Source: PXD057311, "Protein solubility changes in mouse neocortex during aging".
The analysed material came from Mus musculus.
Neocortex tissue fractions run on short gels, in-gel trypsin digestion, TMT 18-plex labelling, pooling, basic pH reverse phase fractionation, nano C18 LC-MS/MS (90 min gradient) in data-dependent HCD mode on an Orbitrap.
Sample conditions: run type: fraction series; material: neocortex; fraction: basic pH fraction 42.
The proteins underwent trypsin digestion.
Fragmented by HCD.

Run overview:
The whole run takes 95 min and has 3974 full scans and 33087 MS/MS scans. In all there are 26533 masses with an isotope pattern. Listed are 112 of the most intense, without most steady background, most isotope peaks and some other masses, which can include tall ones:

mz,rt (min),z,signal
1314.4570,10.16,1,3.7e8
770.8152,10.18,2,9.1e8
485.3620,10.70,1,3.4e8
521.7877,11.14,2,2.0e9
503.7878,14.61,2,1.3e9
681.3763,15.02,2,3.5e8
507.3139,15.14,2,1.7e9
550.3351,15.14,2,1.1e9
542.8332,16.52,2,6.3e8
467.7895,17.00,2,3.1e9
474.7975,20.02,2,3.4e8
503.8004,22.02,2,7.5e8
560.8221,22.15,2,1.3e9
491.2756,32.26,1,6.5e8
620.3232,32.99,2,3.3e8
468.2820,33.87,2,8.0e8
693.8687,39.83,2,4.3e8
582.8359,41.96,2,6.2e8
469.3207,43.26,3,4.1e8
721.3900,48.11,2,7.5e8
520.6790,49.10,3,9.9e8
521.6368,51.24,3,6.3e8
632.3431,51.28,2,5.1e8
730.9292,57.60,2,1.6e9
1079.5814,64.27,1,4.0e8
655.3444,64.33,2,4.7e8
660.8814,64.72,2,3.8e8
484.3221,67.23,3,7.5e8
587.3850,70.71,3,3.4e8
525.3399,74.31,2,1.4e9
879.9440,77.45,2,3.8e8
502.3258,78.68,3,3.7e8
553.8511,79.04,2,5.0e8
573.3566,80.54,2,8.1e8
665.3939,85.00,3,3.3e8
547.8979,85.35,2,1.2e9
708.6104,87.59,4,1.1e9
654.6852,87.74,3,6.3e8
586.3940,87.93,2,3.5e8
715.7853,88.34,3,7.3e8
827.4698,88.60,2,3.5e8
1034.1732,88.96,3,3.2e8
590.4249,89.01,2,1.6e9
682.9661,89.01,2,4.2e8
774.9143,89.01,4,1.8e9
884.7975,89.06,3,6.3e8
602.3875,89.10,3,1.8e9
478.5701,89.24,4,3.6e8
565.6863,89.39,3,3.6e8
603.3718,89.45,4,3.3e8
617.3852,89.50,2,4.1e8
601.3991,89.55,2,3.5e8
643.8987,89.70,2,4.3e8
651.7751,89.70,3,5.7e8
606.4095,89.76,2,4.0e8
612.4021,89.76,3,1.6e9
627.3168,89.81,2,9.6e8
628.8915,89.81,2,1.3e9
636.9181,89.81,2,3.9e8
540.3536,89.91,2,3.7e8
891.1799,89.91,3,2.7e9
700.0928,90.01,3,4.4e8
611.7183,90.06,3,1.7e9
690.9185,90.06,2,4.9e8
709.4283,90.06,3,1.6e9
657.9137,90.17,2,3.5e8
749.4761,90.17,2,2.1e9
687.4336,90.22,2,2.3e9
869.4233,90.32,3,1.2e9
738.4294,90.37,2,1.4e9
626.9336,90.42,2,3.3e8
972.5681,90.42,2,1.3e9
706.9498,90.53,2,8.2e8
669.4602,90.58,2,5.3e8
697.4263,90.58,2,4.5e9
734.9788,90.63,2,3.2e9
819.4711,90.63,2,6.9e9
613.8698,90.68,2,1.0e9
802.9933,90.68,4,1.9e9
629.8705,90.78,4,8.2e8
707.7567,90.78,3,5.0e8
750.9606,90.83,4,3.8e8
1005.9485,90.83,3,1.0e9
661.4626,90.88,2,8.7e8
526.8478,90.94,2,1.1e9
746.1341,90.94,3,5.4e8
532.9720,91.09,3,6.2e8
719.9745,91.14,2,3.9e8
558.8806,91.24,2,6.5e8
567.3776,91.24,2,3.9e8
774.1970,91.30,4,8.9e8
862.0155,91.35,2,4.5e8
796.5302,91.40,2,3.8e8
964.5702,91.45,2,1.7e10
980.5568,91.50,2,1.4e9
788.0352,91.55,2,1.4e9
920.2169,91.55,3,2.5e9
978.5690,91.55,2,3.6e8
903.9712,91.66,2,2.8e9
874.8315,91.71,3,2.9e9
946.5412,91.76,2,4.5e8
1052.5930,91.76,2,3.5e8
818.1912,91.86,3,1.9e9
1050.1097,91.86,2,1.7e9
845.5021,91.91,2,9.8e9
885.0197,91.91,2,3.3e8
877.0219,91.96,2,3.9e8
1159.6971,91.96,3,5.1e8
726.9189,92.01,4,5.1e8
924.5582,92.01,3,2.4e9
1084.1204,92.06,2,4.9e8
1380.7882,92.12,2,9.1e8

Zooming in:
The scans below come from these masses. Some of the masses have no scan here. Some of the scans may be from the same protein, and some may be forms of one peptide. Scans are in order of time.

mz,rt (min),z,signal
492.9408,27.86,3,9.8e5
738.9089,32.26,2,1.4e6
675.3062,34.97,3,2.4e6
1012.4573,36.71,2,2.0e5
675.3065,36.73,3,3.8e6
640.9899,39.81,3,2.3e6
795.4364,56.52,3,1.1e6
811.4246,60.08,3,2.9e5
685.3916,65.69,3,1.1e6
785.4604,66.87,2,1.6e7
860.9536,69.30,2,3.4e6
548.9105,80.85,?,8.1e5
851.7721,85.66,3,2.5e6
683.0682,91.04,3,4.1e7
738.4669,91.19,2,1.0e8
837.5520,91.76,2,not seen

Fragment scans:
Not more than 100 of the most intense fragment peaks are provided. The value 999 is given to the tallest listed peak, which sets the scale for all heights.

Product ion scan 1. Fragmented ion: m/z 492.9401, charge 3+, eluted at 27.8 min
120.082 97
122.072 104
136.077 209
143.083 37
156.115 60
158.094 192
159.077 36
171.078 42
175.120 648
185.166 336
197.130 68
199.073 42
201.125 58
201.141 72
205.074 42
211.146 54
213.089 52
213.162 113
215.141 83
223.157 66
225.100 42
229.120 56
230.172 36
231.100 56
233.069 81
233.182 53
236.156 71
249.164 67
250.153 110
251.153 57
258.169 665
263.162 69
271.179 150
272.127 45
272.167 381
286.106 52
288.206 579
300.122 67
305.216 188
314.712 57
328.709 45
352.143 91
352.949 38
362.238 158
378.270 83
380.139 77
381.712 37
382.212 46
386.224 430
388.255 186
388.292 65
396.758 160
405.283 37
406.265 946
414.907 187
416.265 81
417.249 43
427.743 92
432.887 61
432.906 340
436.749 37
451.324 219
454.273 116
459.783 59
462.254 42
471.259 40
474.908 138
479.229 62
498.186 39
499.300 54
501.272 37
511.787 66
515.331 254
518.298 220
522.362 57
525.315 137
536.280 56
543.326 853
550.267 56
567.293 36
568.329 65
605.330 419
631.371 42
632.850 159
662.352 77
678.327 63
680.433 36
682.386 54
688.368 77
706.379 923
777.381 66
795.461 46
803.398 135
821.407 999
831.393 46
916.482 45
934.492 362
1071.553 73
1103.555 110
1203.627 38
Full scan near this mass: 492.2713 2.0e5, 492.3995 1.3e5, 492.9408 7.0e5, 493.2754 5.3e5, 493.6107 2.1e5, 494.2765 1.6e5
Peptide: [TMTpro]-THIDTSTELR
Confidence: near certain
Alternatives: none found
From: Liprin-alpha-2 (Ppfia2, Q8BSS9)
Peak annotations: 175.12: y1; 288.21: y2; 417.25: y3; 518.30: y4; 605.33: y5; 706.38: y6; 821.41: y7; 934.49: y8; 1071.55: y9; 536.28: y9++; 406.27: b1; 543.33: b2; 272.17: b2++; 328.71: b3++; 386.22: b4++; 436.75: b5++; 158.09: y1-NH3; 271.18: y2-NH3; 501.27: y4-NH3; 688.37: y6-H2O; 803.40: y7-H2O; 916.48: y8-H2O; 525.32: b2-H2O; 263.16: b2-H2O++; 427.74: b5-H2O++; 471.26: b6-H2O++; 378.27: a1; 515.33: a2; 201.13: ID-CO internal; 213.09: TE-H2O internal; 223.16: HI-CO internal; 229.12: ID internal; 231.10: TE internal; 251.15: HI internal; 305.22: tag ion

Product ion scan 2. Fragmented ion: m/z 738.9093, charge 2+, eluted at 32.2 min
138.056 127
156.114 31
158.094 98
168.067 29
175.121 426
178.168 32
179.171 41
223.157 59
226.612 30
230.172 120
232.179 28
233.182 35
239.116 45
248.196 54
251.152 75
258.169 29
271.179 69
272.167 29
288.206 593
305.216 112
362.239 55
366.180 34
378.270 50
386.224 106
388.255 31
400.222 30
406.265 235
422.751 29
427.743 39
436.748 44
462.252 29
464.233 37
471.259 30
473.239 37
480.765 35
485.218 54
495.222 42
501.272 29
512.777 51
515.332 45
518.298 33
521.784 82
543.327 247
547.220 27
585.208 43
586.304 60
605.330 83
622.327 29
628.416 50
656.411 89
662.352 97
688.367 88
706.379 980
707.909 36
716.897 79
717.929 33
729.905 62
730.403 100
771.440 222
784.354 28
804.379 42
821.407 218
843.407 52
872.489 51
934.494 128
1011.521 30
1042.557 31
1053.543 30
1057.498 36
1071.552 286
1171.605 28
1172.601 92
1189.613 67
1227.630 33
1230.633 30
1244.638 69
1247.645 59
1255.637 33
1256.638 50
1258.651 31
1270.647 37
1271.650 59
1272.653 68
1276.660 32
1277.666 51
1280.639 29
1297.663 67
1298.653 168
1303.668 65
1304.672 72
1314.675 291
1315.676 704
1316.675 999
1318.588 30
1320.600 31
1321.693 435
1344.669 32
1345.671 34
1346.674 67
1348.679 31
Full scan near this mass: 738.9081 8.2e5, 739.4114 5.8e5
The same neutral mass as scan 1, in a different charge state, but 4 min later. Recurring here: that scan's y1, y2, y4, y5, y6, y7, y8 and y9.
Peptide: [TMTpro]-THIDTSTELR
Confidence: near certain
Alternatives: none found
From: Liprin-alpha-2 (Ppfia2, Q8BSS9)
Peak annotations: 175.12: y1; 288.21: y2; 518.30: y4; 605.33: y5; 706.38: y6; 821.41: y7; 934.49: y8; 1071.55: y9; 406.27: b1; 543.33: b2; 656.41: b3; 771.44: b4; 872.49: b5; 436.75: b5++; 1189.61: b8; 158.09: y1-NH3; 271.18: y2-NH3; 400.22: y3-NH3; 501.27: y4-NH3; 688.37: y6-H2O; 804.38: y7-NH3; 1053.54: y9-H2O; 427.74: b5-H2O++; 471.26: b6-H2O++; 1042.56: b7-H2O; 521.78: b7-H2O++; 1171.61: b8-H2O; 586.30: b8-H2O++; 378.27: a1; 515.33: a2; 628.42: a3; 729.91: parent-H2O++; 730.40: parent-NH3++; 223.16: HI-CO internal; 251.15: HI internal; 366.18: HID internal; 305.22: tag ion

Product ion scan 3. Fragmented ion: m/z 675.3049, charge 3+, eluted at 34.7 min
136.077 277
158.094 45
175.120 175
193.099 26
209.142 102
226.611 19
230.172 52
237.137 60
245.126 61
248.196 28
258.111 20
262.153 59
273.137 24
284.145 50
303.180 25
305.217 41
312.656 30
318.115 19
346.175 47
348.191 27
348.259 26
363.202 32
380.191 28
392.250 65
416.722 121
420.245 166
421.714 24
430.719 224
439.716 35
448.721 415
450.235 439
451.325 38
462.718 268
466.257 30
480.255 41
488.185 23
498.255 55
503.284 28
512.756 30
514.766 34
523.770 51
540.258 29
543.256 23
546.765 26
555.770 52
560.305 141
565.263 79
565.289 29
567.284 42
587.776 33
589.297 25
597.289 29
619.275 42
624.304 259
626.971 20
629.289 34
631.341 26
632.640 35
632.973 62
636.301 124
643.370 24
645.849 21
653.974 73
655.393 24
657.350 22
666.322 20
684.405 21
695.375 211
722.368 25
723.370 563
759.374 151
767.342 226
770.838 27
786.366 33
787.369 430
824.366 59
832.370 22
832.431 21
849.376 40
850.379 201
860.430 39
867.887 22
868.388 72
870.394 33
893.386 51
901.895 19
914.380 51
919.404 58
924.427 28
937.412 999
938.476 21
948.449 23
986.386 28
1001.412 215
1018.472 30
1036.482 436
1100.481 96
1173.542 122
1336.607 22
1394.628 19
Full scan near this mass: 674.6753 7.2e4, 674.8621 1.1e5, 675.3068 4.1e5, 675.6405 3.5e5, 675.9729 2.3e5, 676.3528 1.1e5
Peptide: [TMTpro]-DM[Oxidation]GYHVSM[Oxidation]MADSTSR
Confidence: near certain
Alternatives: none found
From: V-type proton ATPase catalytic subunit A (Atp6v1a, P50516)
Peak annotations: 175.12: y1; 262.15: y2; 363.20: y3; 450.24: y4; 565.26: y5; 636.30: y6; 767.34: y7; 914.38: y8; 1001.41: y9; 1100.48: y10; 619.28: y11++; 420.25: b1; 567.28: b2; 624.30: b3; 787.37: b4; 924.43: b5; 462.72: b5++; 555.77: b7++; 629.29: b8++; 158.09: y1-NH3; 245.13: y2-NH3; 346.18: y3-NH3; 850.38: y8-CH4SO; 937.41: y9-CH4SO; 1036.48: y10-CH4SO; 1173.54: y11-CH4SO; 1336.61: y12-CH4SO; 503.28: b2-CH4SO; 560.31: b3-CH4SO; 723.37: b4-CH4SO; 860.43: b5-CH4SO; 546.77: b7-H2O++; 392.25: a1; 759.37: a4; 653.97: parent-CH4SO+++; 318.12: MAD internal; 136.08: immonium Y; 305.22: tag ion

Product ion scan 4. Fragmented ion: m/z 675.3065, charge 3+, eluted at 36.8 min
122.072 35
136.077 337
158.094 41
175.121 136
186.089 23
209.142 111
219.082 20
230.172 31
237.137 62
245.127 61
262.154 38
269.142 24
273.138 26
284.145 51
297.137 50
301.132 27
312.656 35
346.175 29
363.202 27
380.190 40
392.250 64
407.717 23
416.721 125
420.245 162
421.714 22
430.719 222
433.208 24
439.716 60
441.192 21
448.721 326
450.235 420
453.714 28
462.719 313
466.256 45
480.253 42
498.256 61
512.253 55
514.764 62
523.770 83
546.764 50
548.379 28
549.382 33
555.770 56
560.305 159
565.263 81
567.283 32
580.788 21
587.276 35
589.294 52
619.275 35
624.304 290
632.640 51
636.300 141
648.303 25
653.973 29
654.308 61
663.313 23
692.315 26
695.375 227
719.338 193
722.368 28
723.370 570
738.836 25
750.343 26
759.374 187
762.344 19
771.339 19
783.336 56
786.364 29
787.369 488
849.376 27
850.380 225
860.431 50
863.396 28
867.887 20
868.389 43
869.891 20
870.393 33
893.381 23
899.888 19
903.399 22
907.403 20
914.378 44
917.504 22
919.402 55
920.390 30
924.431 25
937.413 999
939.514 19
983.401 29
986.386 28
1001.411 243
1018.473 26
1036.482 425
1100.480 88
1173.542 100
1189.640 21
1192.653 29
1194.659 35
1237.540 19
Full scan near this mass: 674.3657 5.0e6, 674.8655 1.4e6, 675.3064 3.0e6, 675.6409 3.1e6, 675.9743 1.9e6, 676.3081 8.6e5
Same precursor as scan 3, but 2 min later. A modification may sit on another residue here, which would move the fragments between the two sites. Recurring here: that scan's y3, y4, y5, y6, y8, y9, y10 and y11++.
Peptide: [TMTpro]-DM[Oxidation]GYHVSMM[Oxidation]ADSTSR
Confidence: very likely
Alternatives: none found
From: V-type proton ATPase catalytic subunit A (Atp6v1a, P50516)
Peak annotations: 175.12: y1; 262.15: y2; 363.20: y3; 450.24: y4; 565.26: y5; 636.30: y6; 783.34: y7; 914.38: y8; 1001.41: y9; 1100.48: y10; 1237.54: y11; 619.28: y11++; 420.25: b1; 567.28: b2; 624.30: b3; 787.37: b4; 924.43: b5; 462.72: b5++; 512.25: b6++; 555.77: b7++; 158.09: y1-NH3; 245.13: y2-NH3; 346.18: y3-NH3; 433.21: y4-NH3; 719.34: y7-CH4SO; 850.38: y8-CH4SO; 937.41: y9-CH4SO; 983.40: y9-H2O; 1036.48: y10-CH4SO; 1173.54: y11-CH4SO; 587.28: y11-CH4SO++; 560.31: b3-CH4SO; 723.37: b4-CH4SO; 860.43: b5-CH4SO; 453.71: b5-H2O++; 546.76: b7-H2O++; 392.25: a1; 759.37: a4; 653.97: parent-CH4SO+++; 136.08: immonium Y; 654.31: parent-CH4SO+++ 13C

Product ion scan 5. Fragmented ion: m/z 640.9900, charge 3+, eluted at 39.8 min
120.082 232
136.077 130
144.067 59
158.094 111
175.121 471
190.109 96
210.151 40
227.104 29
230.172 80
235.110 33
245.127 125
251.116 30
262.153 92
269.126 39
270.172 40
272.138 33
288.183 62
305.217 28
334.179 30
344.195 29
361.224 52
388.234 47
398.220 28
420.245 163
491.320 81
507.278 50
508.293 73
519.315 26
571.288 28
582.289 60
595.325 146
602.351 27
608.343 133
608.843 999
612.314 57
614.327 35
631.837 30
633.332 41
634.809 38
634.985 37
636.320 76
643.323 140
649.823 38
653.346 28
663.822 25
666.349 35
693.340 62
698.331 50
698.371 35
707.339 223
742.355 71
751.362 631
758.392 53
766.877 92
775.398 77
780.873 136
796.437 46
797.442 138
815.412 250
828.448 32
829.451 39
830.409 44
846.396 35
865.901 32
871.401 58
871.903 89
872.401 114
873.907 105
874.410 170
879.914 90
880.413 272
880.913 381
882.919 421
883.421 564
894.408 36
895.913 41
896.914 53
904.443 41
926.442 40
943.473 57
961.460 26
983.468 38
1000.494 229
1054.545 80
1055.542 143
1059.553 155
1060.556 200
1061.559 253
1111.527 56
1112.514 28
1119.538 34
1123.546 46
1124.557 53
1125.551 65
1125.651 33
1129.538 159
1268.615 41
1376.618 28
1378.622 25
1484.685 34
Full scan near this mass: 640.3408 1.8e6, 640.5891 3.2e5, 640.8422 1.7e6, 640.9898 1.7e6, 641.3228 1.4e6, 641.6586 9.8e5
Peptide: [TMTpro]-DSEREGQGYSFVSR
Confidence: near certain
Alternatives: none found
From: MAGUK p55 subfamily member 2 (Mpp2, Q9WV34)
Peak annotations: 175.12: y1; 262.15: y2; 361.22: y3; 508.29: y4; 595.33: y5; 758.39: y6; 815.41: y7; 943.47: y8; 1000.49: y9; 1129.54: y10; 643.32: y11++; 751.36: y13++; 420.25: b1; 507.28: b2; 636.32: b3; 582.29: b8++; 663.82: b9++; 707.34: b10++; 780.87: b11++; 830.41: b12++; 158.09: y1-NH3; 245.13: y2-NH3; 344.20: y3-NH3; 926.44: y8-NH3; 983.47: y9-NH3; 1111.53: y10-H2O; 1112.51: y10-NH3; 1268.62: y11-NH3; 634.81: y11-NH3++; 1484.69: y13-NH3; 742.36: y13-H2O++; 775.40: b4-NH3; 904.44: b5-NH3; 961.46: b6-NH3; 698.33: b10-H2O++; 634.99: parent-H2O+++; 235.11: SF internal; 334.18: SFV internal; 120.08: immonium F; 136.08: immonium Y; 305.22: tag ion

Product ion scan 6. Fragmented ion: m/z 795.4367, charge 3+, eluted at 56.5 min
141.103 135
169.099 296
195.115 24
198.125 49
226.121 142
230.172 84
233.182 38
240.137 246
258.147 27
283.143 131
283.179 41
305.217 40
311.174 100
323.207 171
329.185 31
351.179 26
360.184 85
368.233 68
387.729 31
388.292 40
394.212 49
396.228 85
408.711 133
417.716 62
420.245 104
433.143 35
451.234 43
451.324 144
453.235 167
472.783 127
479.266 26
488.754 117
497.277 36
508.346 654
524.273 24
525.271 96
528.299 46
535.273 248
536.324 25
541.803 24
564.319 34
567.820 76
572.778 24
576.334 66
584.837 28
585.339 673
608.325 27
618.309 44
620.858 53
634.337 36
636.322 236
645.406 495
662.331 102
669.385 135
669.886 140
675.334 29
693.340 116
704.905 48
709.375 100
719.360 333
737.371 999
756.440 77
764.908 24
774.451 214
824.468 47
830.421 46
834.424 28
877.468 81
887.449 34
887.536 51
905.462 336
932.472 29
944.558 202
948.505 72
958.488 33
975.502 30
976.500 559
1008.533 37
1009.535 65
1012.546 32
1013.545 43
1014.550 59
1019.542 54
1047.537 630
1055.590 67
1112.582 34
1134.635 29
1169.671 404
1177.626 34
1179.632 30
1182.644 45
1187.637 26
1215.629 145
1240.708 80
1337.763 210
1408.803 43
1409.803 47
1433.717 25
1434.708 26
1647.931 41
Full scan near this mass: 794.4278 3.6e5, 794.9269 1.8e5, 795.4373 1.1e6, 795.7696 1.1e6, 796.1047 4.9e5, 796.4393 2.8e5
Peptide: [TMTpro]-DDTTPAAAPAPQGLEHGK[TMTpro]
Confidence: near certain
Alternatives: none found
From: FAD-linked sulfhydryl oxidase ALR (Gfer, P56213)
Peak annotations: 451.32: y1; 508.35: y2; 645.41: y3; 323.21: y3++; 774.45: y4; 387.73: y4++; 887.54: y5; 944.56: y6; 472.78: y6++; 1169.67: y8; 585.34: y8++; 1240.71: y9; 620.86: y9++; 1337.76: y10; 669.39: y10++; 1408.80: y11; 704.91: y11++; 1647.93: y14; 824.47: y14++; 420.25: b1; 535.27: b2; 636.32: b3; 737.37: b4; 834.42: b5; 905.46: b6; 976.50: b7; 1047.54: b8; 1215.63: b10; 756.44: y4-H2O; 1055.59: y7-NH3; 528.30: y7-NH3++; 576.33: y8-H2O++; 618.31: b3-H2O; 719.36: b4-H2O; 887.45: b6-H2O; 958.49: b7-H2O; 608.33: a3; 709.38: a4; 877.47: a6; 948.51: a7; 1019.54: a8; 1187.64: a10; 141.10: PA-CO internal; 169.10: PA internal; 198.13: PQ-CO internal; 226.12: PQ internal; 240.14: PAA internal; 283.14: PQG internal; 311.17: PAAA internal; 394.21: PAPQ internal; 396.23: PQGL internal; 451.23: PAPQG internal; 479.27: PAAAPA internal; 525.27: PQGLE internal; 564.32: PAPQGL internal; 662.33: PQGLEH internal; 305.22: tag ion; 669.89: y10++ 13C; 1409.80: y11 13C

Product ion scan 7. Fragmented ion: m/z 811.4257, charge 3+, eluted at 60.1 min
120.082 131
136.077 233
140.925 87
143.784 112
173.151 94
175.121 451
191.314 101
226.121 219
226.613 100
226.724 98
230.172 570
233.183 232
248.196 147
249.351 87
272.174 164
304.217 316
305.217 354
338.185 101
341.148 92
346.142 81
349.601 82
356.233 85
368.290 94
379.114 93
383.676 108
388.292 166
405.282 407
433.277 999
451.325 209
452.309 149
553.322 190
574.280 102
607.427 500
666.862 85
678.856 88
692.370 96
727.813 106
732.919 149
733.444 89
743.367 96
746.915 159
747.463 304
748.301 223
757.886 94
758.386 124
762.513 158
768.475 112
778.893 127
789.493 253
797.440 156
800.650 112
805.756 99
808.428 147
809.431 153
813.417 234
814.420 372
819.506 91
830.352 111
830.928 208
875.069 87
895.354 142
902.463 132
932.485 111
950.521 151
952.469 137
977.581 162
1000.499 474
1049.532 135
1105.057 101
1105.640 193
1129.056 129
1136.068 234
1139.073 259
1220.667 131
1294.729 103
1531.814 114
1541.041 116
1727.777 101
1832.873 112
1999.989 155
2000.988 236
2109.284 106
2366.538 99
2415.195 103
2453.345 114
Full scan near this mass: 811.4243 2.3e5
Peptide: [TMTpro]-QPQDEFYDQASPDK[TMTpro]R
Confidence: near certain
Alternatives: none found
From: Protocadherin 9 (Pcdh9, F8VPK8)
Peak annotations: 175.12: y1; 607.43: y2; 304.22: y2++; 819.51: y4; 977.58: y6; 1105.64: y7; 553.32: y7++; 1220.67: y8; 692.37: y9++; 1999.99: y14; 1000.50: y14++; 433.28: b1; 902.46: b5; 1049.53: b6; 405.28: a1; 341.15: PQD internal; 120.08: immonium F; 136.08: immonium Y; 305.22: tag ion; 2000.99: y14 13C

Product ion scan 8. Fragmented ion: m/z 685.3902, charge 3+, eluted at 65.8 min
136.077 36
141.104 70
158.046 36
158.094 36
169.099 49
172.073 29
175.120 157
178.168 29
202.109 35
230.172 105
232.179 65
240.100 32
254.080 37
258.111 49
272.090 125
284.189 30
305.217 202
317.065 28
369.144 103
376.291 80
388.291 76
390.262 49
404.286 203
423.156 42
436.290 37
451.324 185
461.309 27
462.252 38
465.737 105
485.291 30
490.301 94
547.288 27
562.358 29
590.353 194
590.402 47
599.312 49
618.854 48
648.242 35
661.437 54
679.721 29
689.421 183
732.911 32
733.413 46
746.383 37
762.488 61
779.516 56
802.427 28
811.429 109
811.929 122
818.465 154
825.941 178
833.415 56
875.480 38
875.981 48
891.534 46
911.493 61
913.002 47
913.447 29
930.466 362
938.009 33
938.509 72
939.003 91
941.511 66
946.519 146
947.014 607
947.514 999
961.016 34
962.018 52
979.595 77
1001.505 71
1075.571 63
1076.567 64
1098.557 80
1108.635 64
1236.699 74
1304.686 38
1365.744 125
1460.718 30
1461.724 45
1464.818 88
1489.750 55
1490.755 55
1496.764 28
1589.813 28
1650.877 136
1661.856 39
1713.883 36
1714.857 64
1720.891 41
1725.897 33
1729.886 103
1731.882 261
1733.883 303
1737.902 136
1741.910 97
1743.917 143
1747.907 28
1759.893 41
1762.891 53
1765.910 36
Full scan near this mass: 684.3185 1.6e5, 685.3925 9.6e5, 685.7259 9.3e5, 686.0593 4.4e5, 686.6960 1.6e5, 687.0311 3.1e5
Peptide: [TMTpro]-VGEVEQEAETARK[TMTpro]
Confidence: near certain
Alternatives: none found
From: Liprin-alpha-2 (Ppfia2, Q8BSS9)
Peak annotations: 451.32: y1; 779.52: y4; 390.26: y4++; 979.60: y6; 490.30: y6++; 1108.64: y7; 1236.70: y8; 618.85: y8++; 1365.74: y9; 1464.82: y10; 732.91: y10++; 1650.88: y12; 825.94: y12++; 404.29: b1; 461.31: b2; 590.35: b3; 689.42: b4; 818.47: b5; 946.52: b6; 1075.57: b7; 802.43: b12++; 590.40: y2-NH3; 661.44: y3-NH3; 762.49: y4-NH3; 891.53: y5-NH3; 376.29: a1; 562.36: a3; 679.72: parent-NH3+++; 305.22: tag ion; 733.41: y10++ 13C; 1076.57: b7 13C

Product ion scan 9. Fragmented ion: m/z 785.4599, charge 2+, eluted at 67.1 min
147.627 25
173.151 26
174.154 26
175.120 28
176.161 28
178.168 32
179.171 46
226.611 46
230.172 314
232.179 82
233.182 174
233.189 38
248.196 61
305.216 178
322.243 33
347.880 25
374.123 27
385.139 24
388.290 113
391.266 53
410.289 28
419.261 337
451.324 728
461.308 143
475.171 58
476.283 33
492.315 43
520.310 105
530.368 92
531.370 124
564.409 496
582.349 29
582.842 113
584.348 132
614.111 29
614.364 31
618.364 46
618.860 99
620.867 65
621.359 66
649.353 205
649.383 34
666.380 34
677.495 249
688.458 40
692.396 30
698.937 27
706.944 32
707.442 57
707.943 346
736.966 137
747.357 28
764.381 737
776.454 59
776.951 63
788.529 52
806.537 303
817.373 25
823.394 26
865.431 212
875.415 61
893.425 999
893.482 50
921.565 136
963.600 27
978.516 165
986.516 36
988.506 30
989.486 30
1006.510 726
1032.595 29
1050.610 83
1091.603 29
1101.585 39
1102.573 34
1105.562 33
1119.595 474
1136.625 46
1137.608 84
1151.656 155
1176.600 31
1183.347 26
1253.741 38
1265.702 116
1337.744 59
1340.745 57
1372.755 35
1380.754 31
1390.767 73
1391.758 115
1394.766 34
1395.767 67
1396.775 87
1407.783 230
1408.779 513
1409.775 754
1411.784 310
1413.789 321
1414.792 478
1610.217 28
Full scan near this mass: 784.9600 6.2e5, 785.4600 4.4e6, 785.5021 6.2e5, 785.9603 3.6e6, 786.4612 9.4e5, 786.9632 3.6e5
Peptide: [TMTpro]-NTEDEILK[TMTpro]
Confidence: near certain
Alternatives: none found
From: Cell division cycle 5-like protein (Cdc5l, Q6A068)
Peak annotations: 451.32: y1; 564.41: y2; 677.50: y3; 806.54: y4; 921.57: y5; 1050.61: y6; 1151.66: y7; 419.26: b1; 520.31: b2; 649.35: b3; 764.38: b4; 893.43: b5; 1006.51: b6; 1119.60: b7; 788.53: y4-H2O; 1032.60: y6-H2O; 747.36: b4-NH3; 875.42: b5-H2O; 988.51: b6-H2O; 989.49: b6-NH3; 1101.59: b7-H2O; 1102.57: b7-NH3; 391.27: a1; 492.32: a2; 621.36: a3; 865.43: a5; 978.52: a6; 1091.60: a7; 776.45: parent-H2O++; 776.95: parent-NH3++; 374.12: EDE internal; 475.17: TEDE internal; 305.22: tag ion

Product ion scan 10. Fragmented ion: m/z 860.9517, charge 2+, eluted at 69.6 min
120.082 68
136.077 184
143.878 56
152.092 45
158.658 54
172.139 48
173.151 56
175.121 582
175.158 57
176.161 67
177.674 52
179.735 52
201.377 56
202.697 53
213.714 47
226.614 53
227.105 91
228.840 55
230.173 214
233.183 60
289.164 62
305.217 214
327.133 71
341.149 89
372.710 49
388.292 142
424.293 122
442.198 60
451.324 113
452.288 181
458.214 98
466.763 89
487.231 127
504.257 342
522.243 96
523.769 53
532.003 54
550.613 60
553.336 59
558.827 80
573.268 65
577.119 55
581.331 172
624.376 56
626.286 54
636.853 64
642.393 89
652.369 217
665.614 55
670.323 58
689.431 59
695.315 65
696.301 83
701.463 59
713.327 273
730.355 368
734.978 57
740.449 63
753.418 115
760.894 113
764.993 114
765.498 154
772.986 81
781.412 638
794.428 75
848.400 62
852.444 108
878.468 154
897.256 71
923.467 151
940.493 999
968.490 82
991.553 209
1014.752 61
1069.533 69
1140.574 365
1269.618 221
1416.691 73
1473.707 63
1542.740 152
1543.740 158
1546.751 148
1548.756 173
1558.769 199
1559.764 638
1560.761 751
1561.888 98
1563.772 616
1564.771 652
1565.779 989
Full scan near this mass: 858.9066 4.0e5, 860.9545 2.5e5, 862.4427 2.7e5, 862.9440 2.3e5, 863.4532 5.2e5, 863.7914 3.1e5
Peptide: [TMTpro]-FEAEPLPENTNR
Confidence: near certain
Alternatives: none found
From: Phosphatidylinositol 4-kinase type 2-alpha (Pi4k2a, Q2TBE6)
Peak annotations: 175.12: y1; 289.16: y2; 504.26: y4; 730.36: y6; 940.49: y8; 1069.53: y9; 1140.57: y10; 1269.62: y11; 452.29: b1; 581.33: b2; 652.37: b3; 781.41: b4; 878.47: b5; 991.55: b6; 487.23: y4-NH3; 713.33: y6-NH3; 923.47: y8-NH3; 424.29: a1; 553.34: a2; 624.38: a3; 753.42: a4; 852.44: parent-NH3++; 341.15: PEN internal; 442.20: PENT internal; 120.08: immonium F; 305.22: tag ion

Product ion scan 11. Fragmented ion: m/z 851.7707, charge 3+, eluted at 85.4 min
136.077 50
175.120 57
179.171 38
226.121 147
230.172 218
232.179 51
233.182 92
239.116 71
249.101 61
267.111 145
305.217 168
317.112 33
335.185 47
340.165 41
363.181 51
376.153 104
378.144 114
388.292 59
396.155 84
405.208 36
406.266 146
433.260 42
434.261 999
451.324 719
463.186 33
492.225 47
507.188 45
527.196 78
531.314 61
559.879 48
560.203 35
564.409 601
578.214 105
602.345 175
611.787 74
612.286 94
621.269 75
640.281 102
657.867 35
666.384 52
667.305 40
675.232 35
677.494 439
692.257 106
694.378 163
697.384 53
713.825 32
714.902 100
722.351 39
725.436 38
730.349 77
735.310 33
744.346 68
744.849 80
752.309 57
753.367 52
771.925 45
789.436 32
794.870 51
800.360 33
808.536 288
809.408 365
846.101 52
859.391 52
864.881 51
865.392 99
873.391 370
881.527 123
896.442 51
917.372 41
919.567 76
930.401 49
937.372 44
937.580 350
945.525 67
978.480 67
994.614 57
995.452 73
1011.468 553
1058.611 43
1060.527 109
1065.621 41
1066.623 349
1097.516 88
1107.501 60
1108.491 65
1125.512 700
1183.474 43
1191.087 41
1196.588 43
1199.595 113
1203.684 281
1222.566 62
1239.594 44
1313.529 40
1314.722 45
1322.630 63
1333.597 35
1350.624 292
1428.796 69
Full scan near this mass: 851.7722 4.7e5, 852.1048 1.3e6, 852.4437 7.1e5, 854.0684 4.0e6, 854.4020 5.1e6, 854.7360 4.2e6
Peptide: [TMTpro]-EPYDSDNPQHEEMLLK[TMTpro]
Confidence: near certain
Alternatives: none found
From: ELMO domain-containing protein 1 (Elmod1, Q3V1U8)
Peak annotations: 451.32: y1; 564.41: y2; 677.49: y3; 808.54: y4; 937.58: y5; 1066.62: y6; 1203.68: y7; 602.35: y7++; 1428.80: y9; 714.90: y9++; 771.93: y10++; 1060.53: y15++; 434.26: b1; 531.31: b2; 694.38: b3; 809.41: b4; 896.44: b5; 1011.47: b6; 1125.51: b7; 1222.57: b8; 1350.62: b9; 744.35: b10++; 873.39: b12++; 995.45: b14++; 919.57: y5-H2O; 1314.72: y8-NH3; 657.87: y8-NH3++; 1107.50: b7-H2O; 1108.49: b7-NH3; 1333.60: b9-NH3; 800.36: b11-NH3++; 864.88: b12-NH3++; 930.40: b13-NH3++; 406.27: a1; 666.38: a3; 1097.52: a7; 1322.63: a9; 846.10: parent-NH3+++; 226.12: PQ internal; 239.12: HE-CO internal; 249.10: HE-H2O internal; 267.11: HE internal; 317.11: SDN internal; 340.17: NPQ internal; 363.18: PQH internal; 376.15: PYD internal; 378.14: HEE-H2O internal; 396.16: HEE internal; 463.19: PYDS internal; 492.23: PQHE internal; 527.20: HEEM internal; 578.21: PYDSD internal; 621.27: PQHEE internal; 692.26: PYDSDN internal; 752.31: PQHEEM internal; 136.08: immonium Y; 305.22: tag ion; 744.85: b10++ 13C

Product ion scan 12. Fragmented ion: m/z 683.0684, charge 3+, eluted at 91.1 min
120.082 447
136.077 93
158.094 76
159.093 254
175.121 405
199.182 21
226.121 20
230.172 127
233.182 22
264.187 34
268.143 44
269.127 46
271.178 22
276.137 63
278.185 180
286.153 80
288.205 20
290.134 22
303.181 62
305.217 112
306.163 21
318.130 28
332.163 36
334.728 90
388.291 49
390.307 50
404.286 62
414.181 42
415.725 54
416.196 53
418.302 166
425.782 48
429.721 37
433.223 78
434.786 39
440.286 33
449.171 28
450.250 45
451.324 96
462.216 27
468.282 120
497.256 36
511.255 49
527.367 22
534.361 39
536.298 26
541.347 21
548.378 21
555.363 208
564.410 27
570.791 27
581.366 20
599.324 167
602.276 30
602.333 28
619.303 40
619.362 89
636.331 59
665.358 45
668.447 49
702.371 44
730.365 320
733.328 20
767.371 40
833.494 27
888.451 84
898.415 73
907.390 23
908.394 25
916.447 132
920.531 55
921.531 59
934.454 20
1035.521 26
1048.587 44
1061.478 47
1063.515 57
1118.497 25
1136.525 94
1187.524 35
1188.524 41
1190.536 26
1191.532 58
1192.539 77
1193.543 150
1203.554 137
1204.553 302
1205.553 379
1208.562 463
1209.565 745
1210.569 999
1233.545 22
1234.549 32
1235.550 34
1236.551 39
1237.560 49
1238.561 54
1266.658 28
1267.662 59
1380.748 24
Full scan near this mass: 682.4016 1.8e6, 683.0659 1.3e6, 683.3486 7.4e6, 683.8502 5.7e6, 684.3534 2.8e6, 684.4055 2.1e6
Peptide: [TMTpro]-IHLISMQSTIPYALR
Confidence: near certain
Alternatives: none found
From: Fibrinogen gamma chain (Fgg, Q8VCM7)
Peak annotations: 175.12: y1; 288.21: y2; 619.36: y5; 833.49: y7; 920.53: y8; 1048.59: y9; 1266.66: y11; 418.30: b1; 555.36: b2; 278.19: b2++; 668.45: b3; 334.73: b3++; 434.79: b5++; 158.09: y1-NH3; 271.18: y2-NH3; 602.33: y5-NH3; 425.78: b5-H2O++; 390.31: a1; 527.37: a2; 332.16: PYA internal; 136.08: immonium Y; 305.22: tag ion; 921.53: y8 13C

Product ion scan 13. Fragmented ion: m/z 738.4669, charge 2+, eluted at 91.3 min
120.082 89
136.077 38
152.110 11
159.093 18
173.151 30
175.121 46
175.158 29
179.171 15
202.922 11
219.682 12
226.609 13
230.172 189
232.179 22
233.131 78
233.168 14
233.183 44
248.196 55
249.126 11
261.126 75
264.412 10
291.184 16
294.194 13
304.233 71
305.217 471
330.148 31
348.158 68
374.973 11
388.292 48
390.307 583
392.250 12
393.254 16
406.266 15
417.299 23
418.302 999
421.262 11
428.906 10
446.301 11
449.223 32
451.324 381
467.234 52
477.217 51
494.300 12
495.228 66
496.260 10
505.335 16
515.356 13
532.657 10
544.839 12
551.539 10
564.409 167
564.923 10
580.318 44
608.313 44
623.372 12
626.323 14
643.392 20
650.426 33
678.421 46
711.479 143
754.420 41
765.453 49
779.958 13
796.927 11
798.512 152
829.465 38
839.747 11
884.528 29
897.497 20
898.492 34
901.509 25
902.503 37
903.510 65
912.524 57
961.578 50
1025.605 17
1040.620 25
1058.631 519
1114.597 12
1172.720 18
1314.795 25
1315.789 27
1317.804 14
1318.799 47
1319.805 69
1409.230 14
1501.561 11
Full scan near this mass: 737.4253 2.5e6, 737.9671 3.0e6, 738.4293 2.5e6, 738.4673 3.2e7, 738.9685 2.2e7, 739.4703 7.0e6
Peptide: [TMTpro]-IPYSFIK[TMTpro]
Confidence: near certain
Alternatives: none found
From: Palmitoyl-protein thioesterase ABHD10, mitochondrial (Abhd10, Q6PE15)
Peak annotations: 451.32: y1; 564.41: y2; 711.48: y3; 798.51: y4; 961.58: y5; 1058.63: y6; 418.30: b1; 515.36: b2; 678.42: b3; 765.45: b4; 912.52: b5; 1025.61: b6; 1040.62: y6-H2O; 390.31: a1; 650.43: a3; 884.53: a5; 233.13: PY-CO internal; 261.13: PY internal; 330.15: PYS-H2O internal; 348.16: PYS internal; 495.23: PYSF internal; 608.31: PYSFI internal; 120.08: immonium F; 136.08: immonium Y; 305.22: tag ion

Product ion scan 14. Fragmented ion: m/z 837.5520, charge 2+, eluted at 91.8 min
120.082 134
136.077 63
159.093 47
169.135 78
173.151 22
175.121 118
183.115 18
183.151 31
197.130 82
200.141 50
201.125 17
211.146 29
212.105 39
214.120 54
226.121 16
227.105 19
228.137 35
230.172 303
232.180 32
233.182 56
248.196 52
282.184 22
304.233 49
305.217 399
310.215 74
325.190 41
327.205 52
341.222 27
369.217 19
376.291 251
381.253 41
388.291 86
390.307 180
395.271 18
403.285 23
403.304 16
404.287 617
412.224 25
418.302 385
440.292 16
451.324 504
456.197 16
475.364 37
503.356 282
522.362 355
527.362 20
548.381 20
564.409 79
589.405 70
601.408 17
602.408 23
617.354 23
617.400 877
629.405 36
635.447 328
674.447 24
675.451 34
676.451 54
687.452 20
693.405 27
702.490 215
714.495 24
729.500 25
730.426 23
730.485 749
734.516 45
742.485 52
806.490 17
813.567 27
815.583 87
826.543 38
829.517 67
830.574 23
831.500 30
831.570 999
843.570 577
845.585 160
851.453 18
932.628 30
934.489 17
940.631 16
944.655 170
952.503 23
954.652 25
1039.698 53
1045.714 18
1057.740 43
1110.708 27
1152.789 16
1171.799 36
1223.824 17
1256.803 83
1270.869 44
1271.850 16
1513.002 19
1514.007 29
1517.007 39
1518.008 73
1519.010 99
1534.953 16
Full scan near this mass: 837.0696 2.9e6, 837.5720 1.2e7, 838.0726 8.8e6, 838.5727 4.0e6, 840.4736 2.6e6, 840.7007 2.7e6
Peptide: [TMTpro]-LPNLSPLAIK[TMTpro]
Confidence: near certain
Alternatives: none found
From: Small G protein signaling modulator 1 (Sgsm1, Q8BPQ7)
Peak annotations: 451.32: y1; 564.41: y2; 635.45: y3; 845.59: y5; 1256.80: y9; 418.30: b1; 629.41: b3; 742.49: b4; 829.52: b5; 390.31: a1; 601.41: a3; 714.50: a4; 305.22: tag ion

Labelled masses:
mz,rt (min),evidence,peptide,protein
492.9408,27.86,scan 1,[TMTpro]-THIDTSTELR,Ppfia2
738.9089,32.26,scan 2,[TMTpro]-THIDTSTELR,Ppfia2
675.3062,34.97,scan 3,[TMTpro]-DM[Oxidation]GYHVSM[Oxidation]MADSTSR,Atp6v1a
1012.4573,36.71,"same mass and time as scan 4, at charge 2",[TMTpro]-DM[Oxidation]GYHVSMM[Oxidation]ADSTSR,Atp6v1a
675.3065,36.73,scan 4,[TMTpro]-DM[Oxidation]GYHVSMM[Oxidation]ADSTSR,Atp6v1a
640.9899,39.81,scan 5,[TMTpro]-DSEREGQGYSFVSR,Mpp2
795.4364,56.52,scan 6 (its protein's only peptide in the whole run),[TMTpro]-DDTTPAAAPAPQGLEHGK[TMTpro],Gfer (rests on one peptide)
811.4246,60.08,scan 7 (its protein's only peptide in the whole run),[TMTpro]-QPQDEFYDQASPDK[TMTpro]R,Pcdh9 (rests on one peptide)
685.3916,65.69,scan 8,[TMTpro]-VGEVEQEAETARK[TMTpro],Ppfia2
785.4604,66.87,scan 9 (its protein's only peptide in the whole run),[TMTpro]-NTEDEILK[TMTpro],Cdc5l (rests on one peptide)
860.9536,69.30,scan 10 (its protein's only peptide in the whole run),[TMTpro]-FEAEPLPENTNR,Pi4k2a (rests on one peptide)
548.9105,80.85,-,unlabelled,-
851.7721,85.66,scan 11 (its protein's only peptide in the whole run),[TMTpro]-EPYDSDNPQHEEMLLK[TMTpro],Elmod1 (rests on one peptide)
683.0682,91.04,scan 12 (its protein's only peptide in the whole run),[TMTpro]-IHLISMQSTIPYALR,Fgg (rests on one peptide)
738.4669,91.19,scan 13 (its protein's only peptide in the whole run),[TMTpro]-IPYSFIK[TMTpro],Abhd10 (rests on one peptide)
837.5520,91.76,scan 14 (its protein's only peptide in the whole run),[TMTpro]-LPNLSPLAIK[TMTpro],Sgsm1 (rests on one peptide)

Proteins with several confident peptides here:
- Scans 1, 2 and 8: 2 peptides of Liprin-alpha-2 (Ppfia2, Q8BSS9). These scans cover residues 298-310 and 547-556 of its 1257 residues.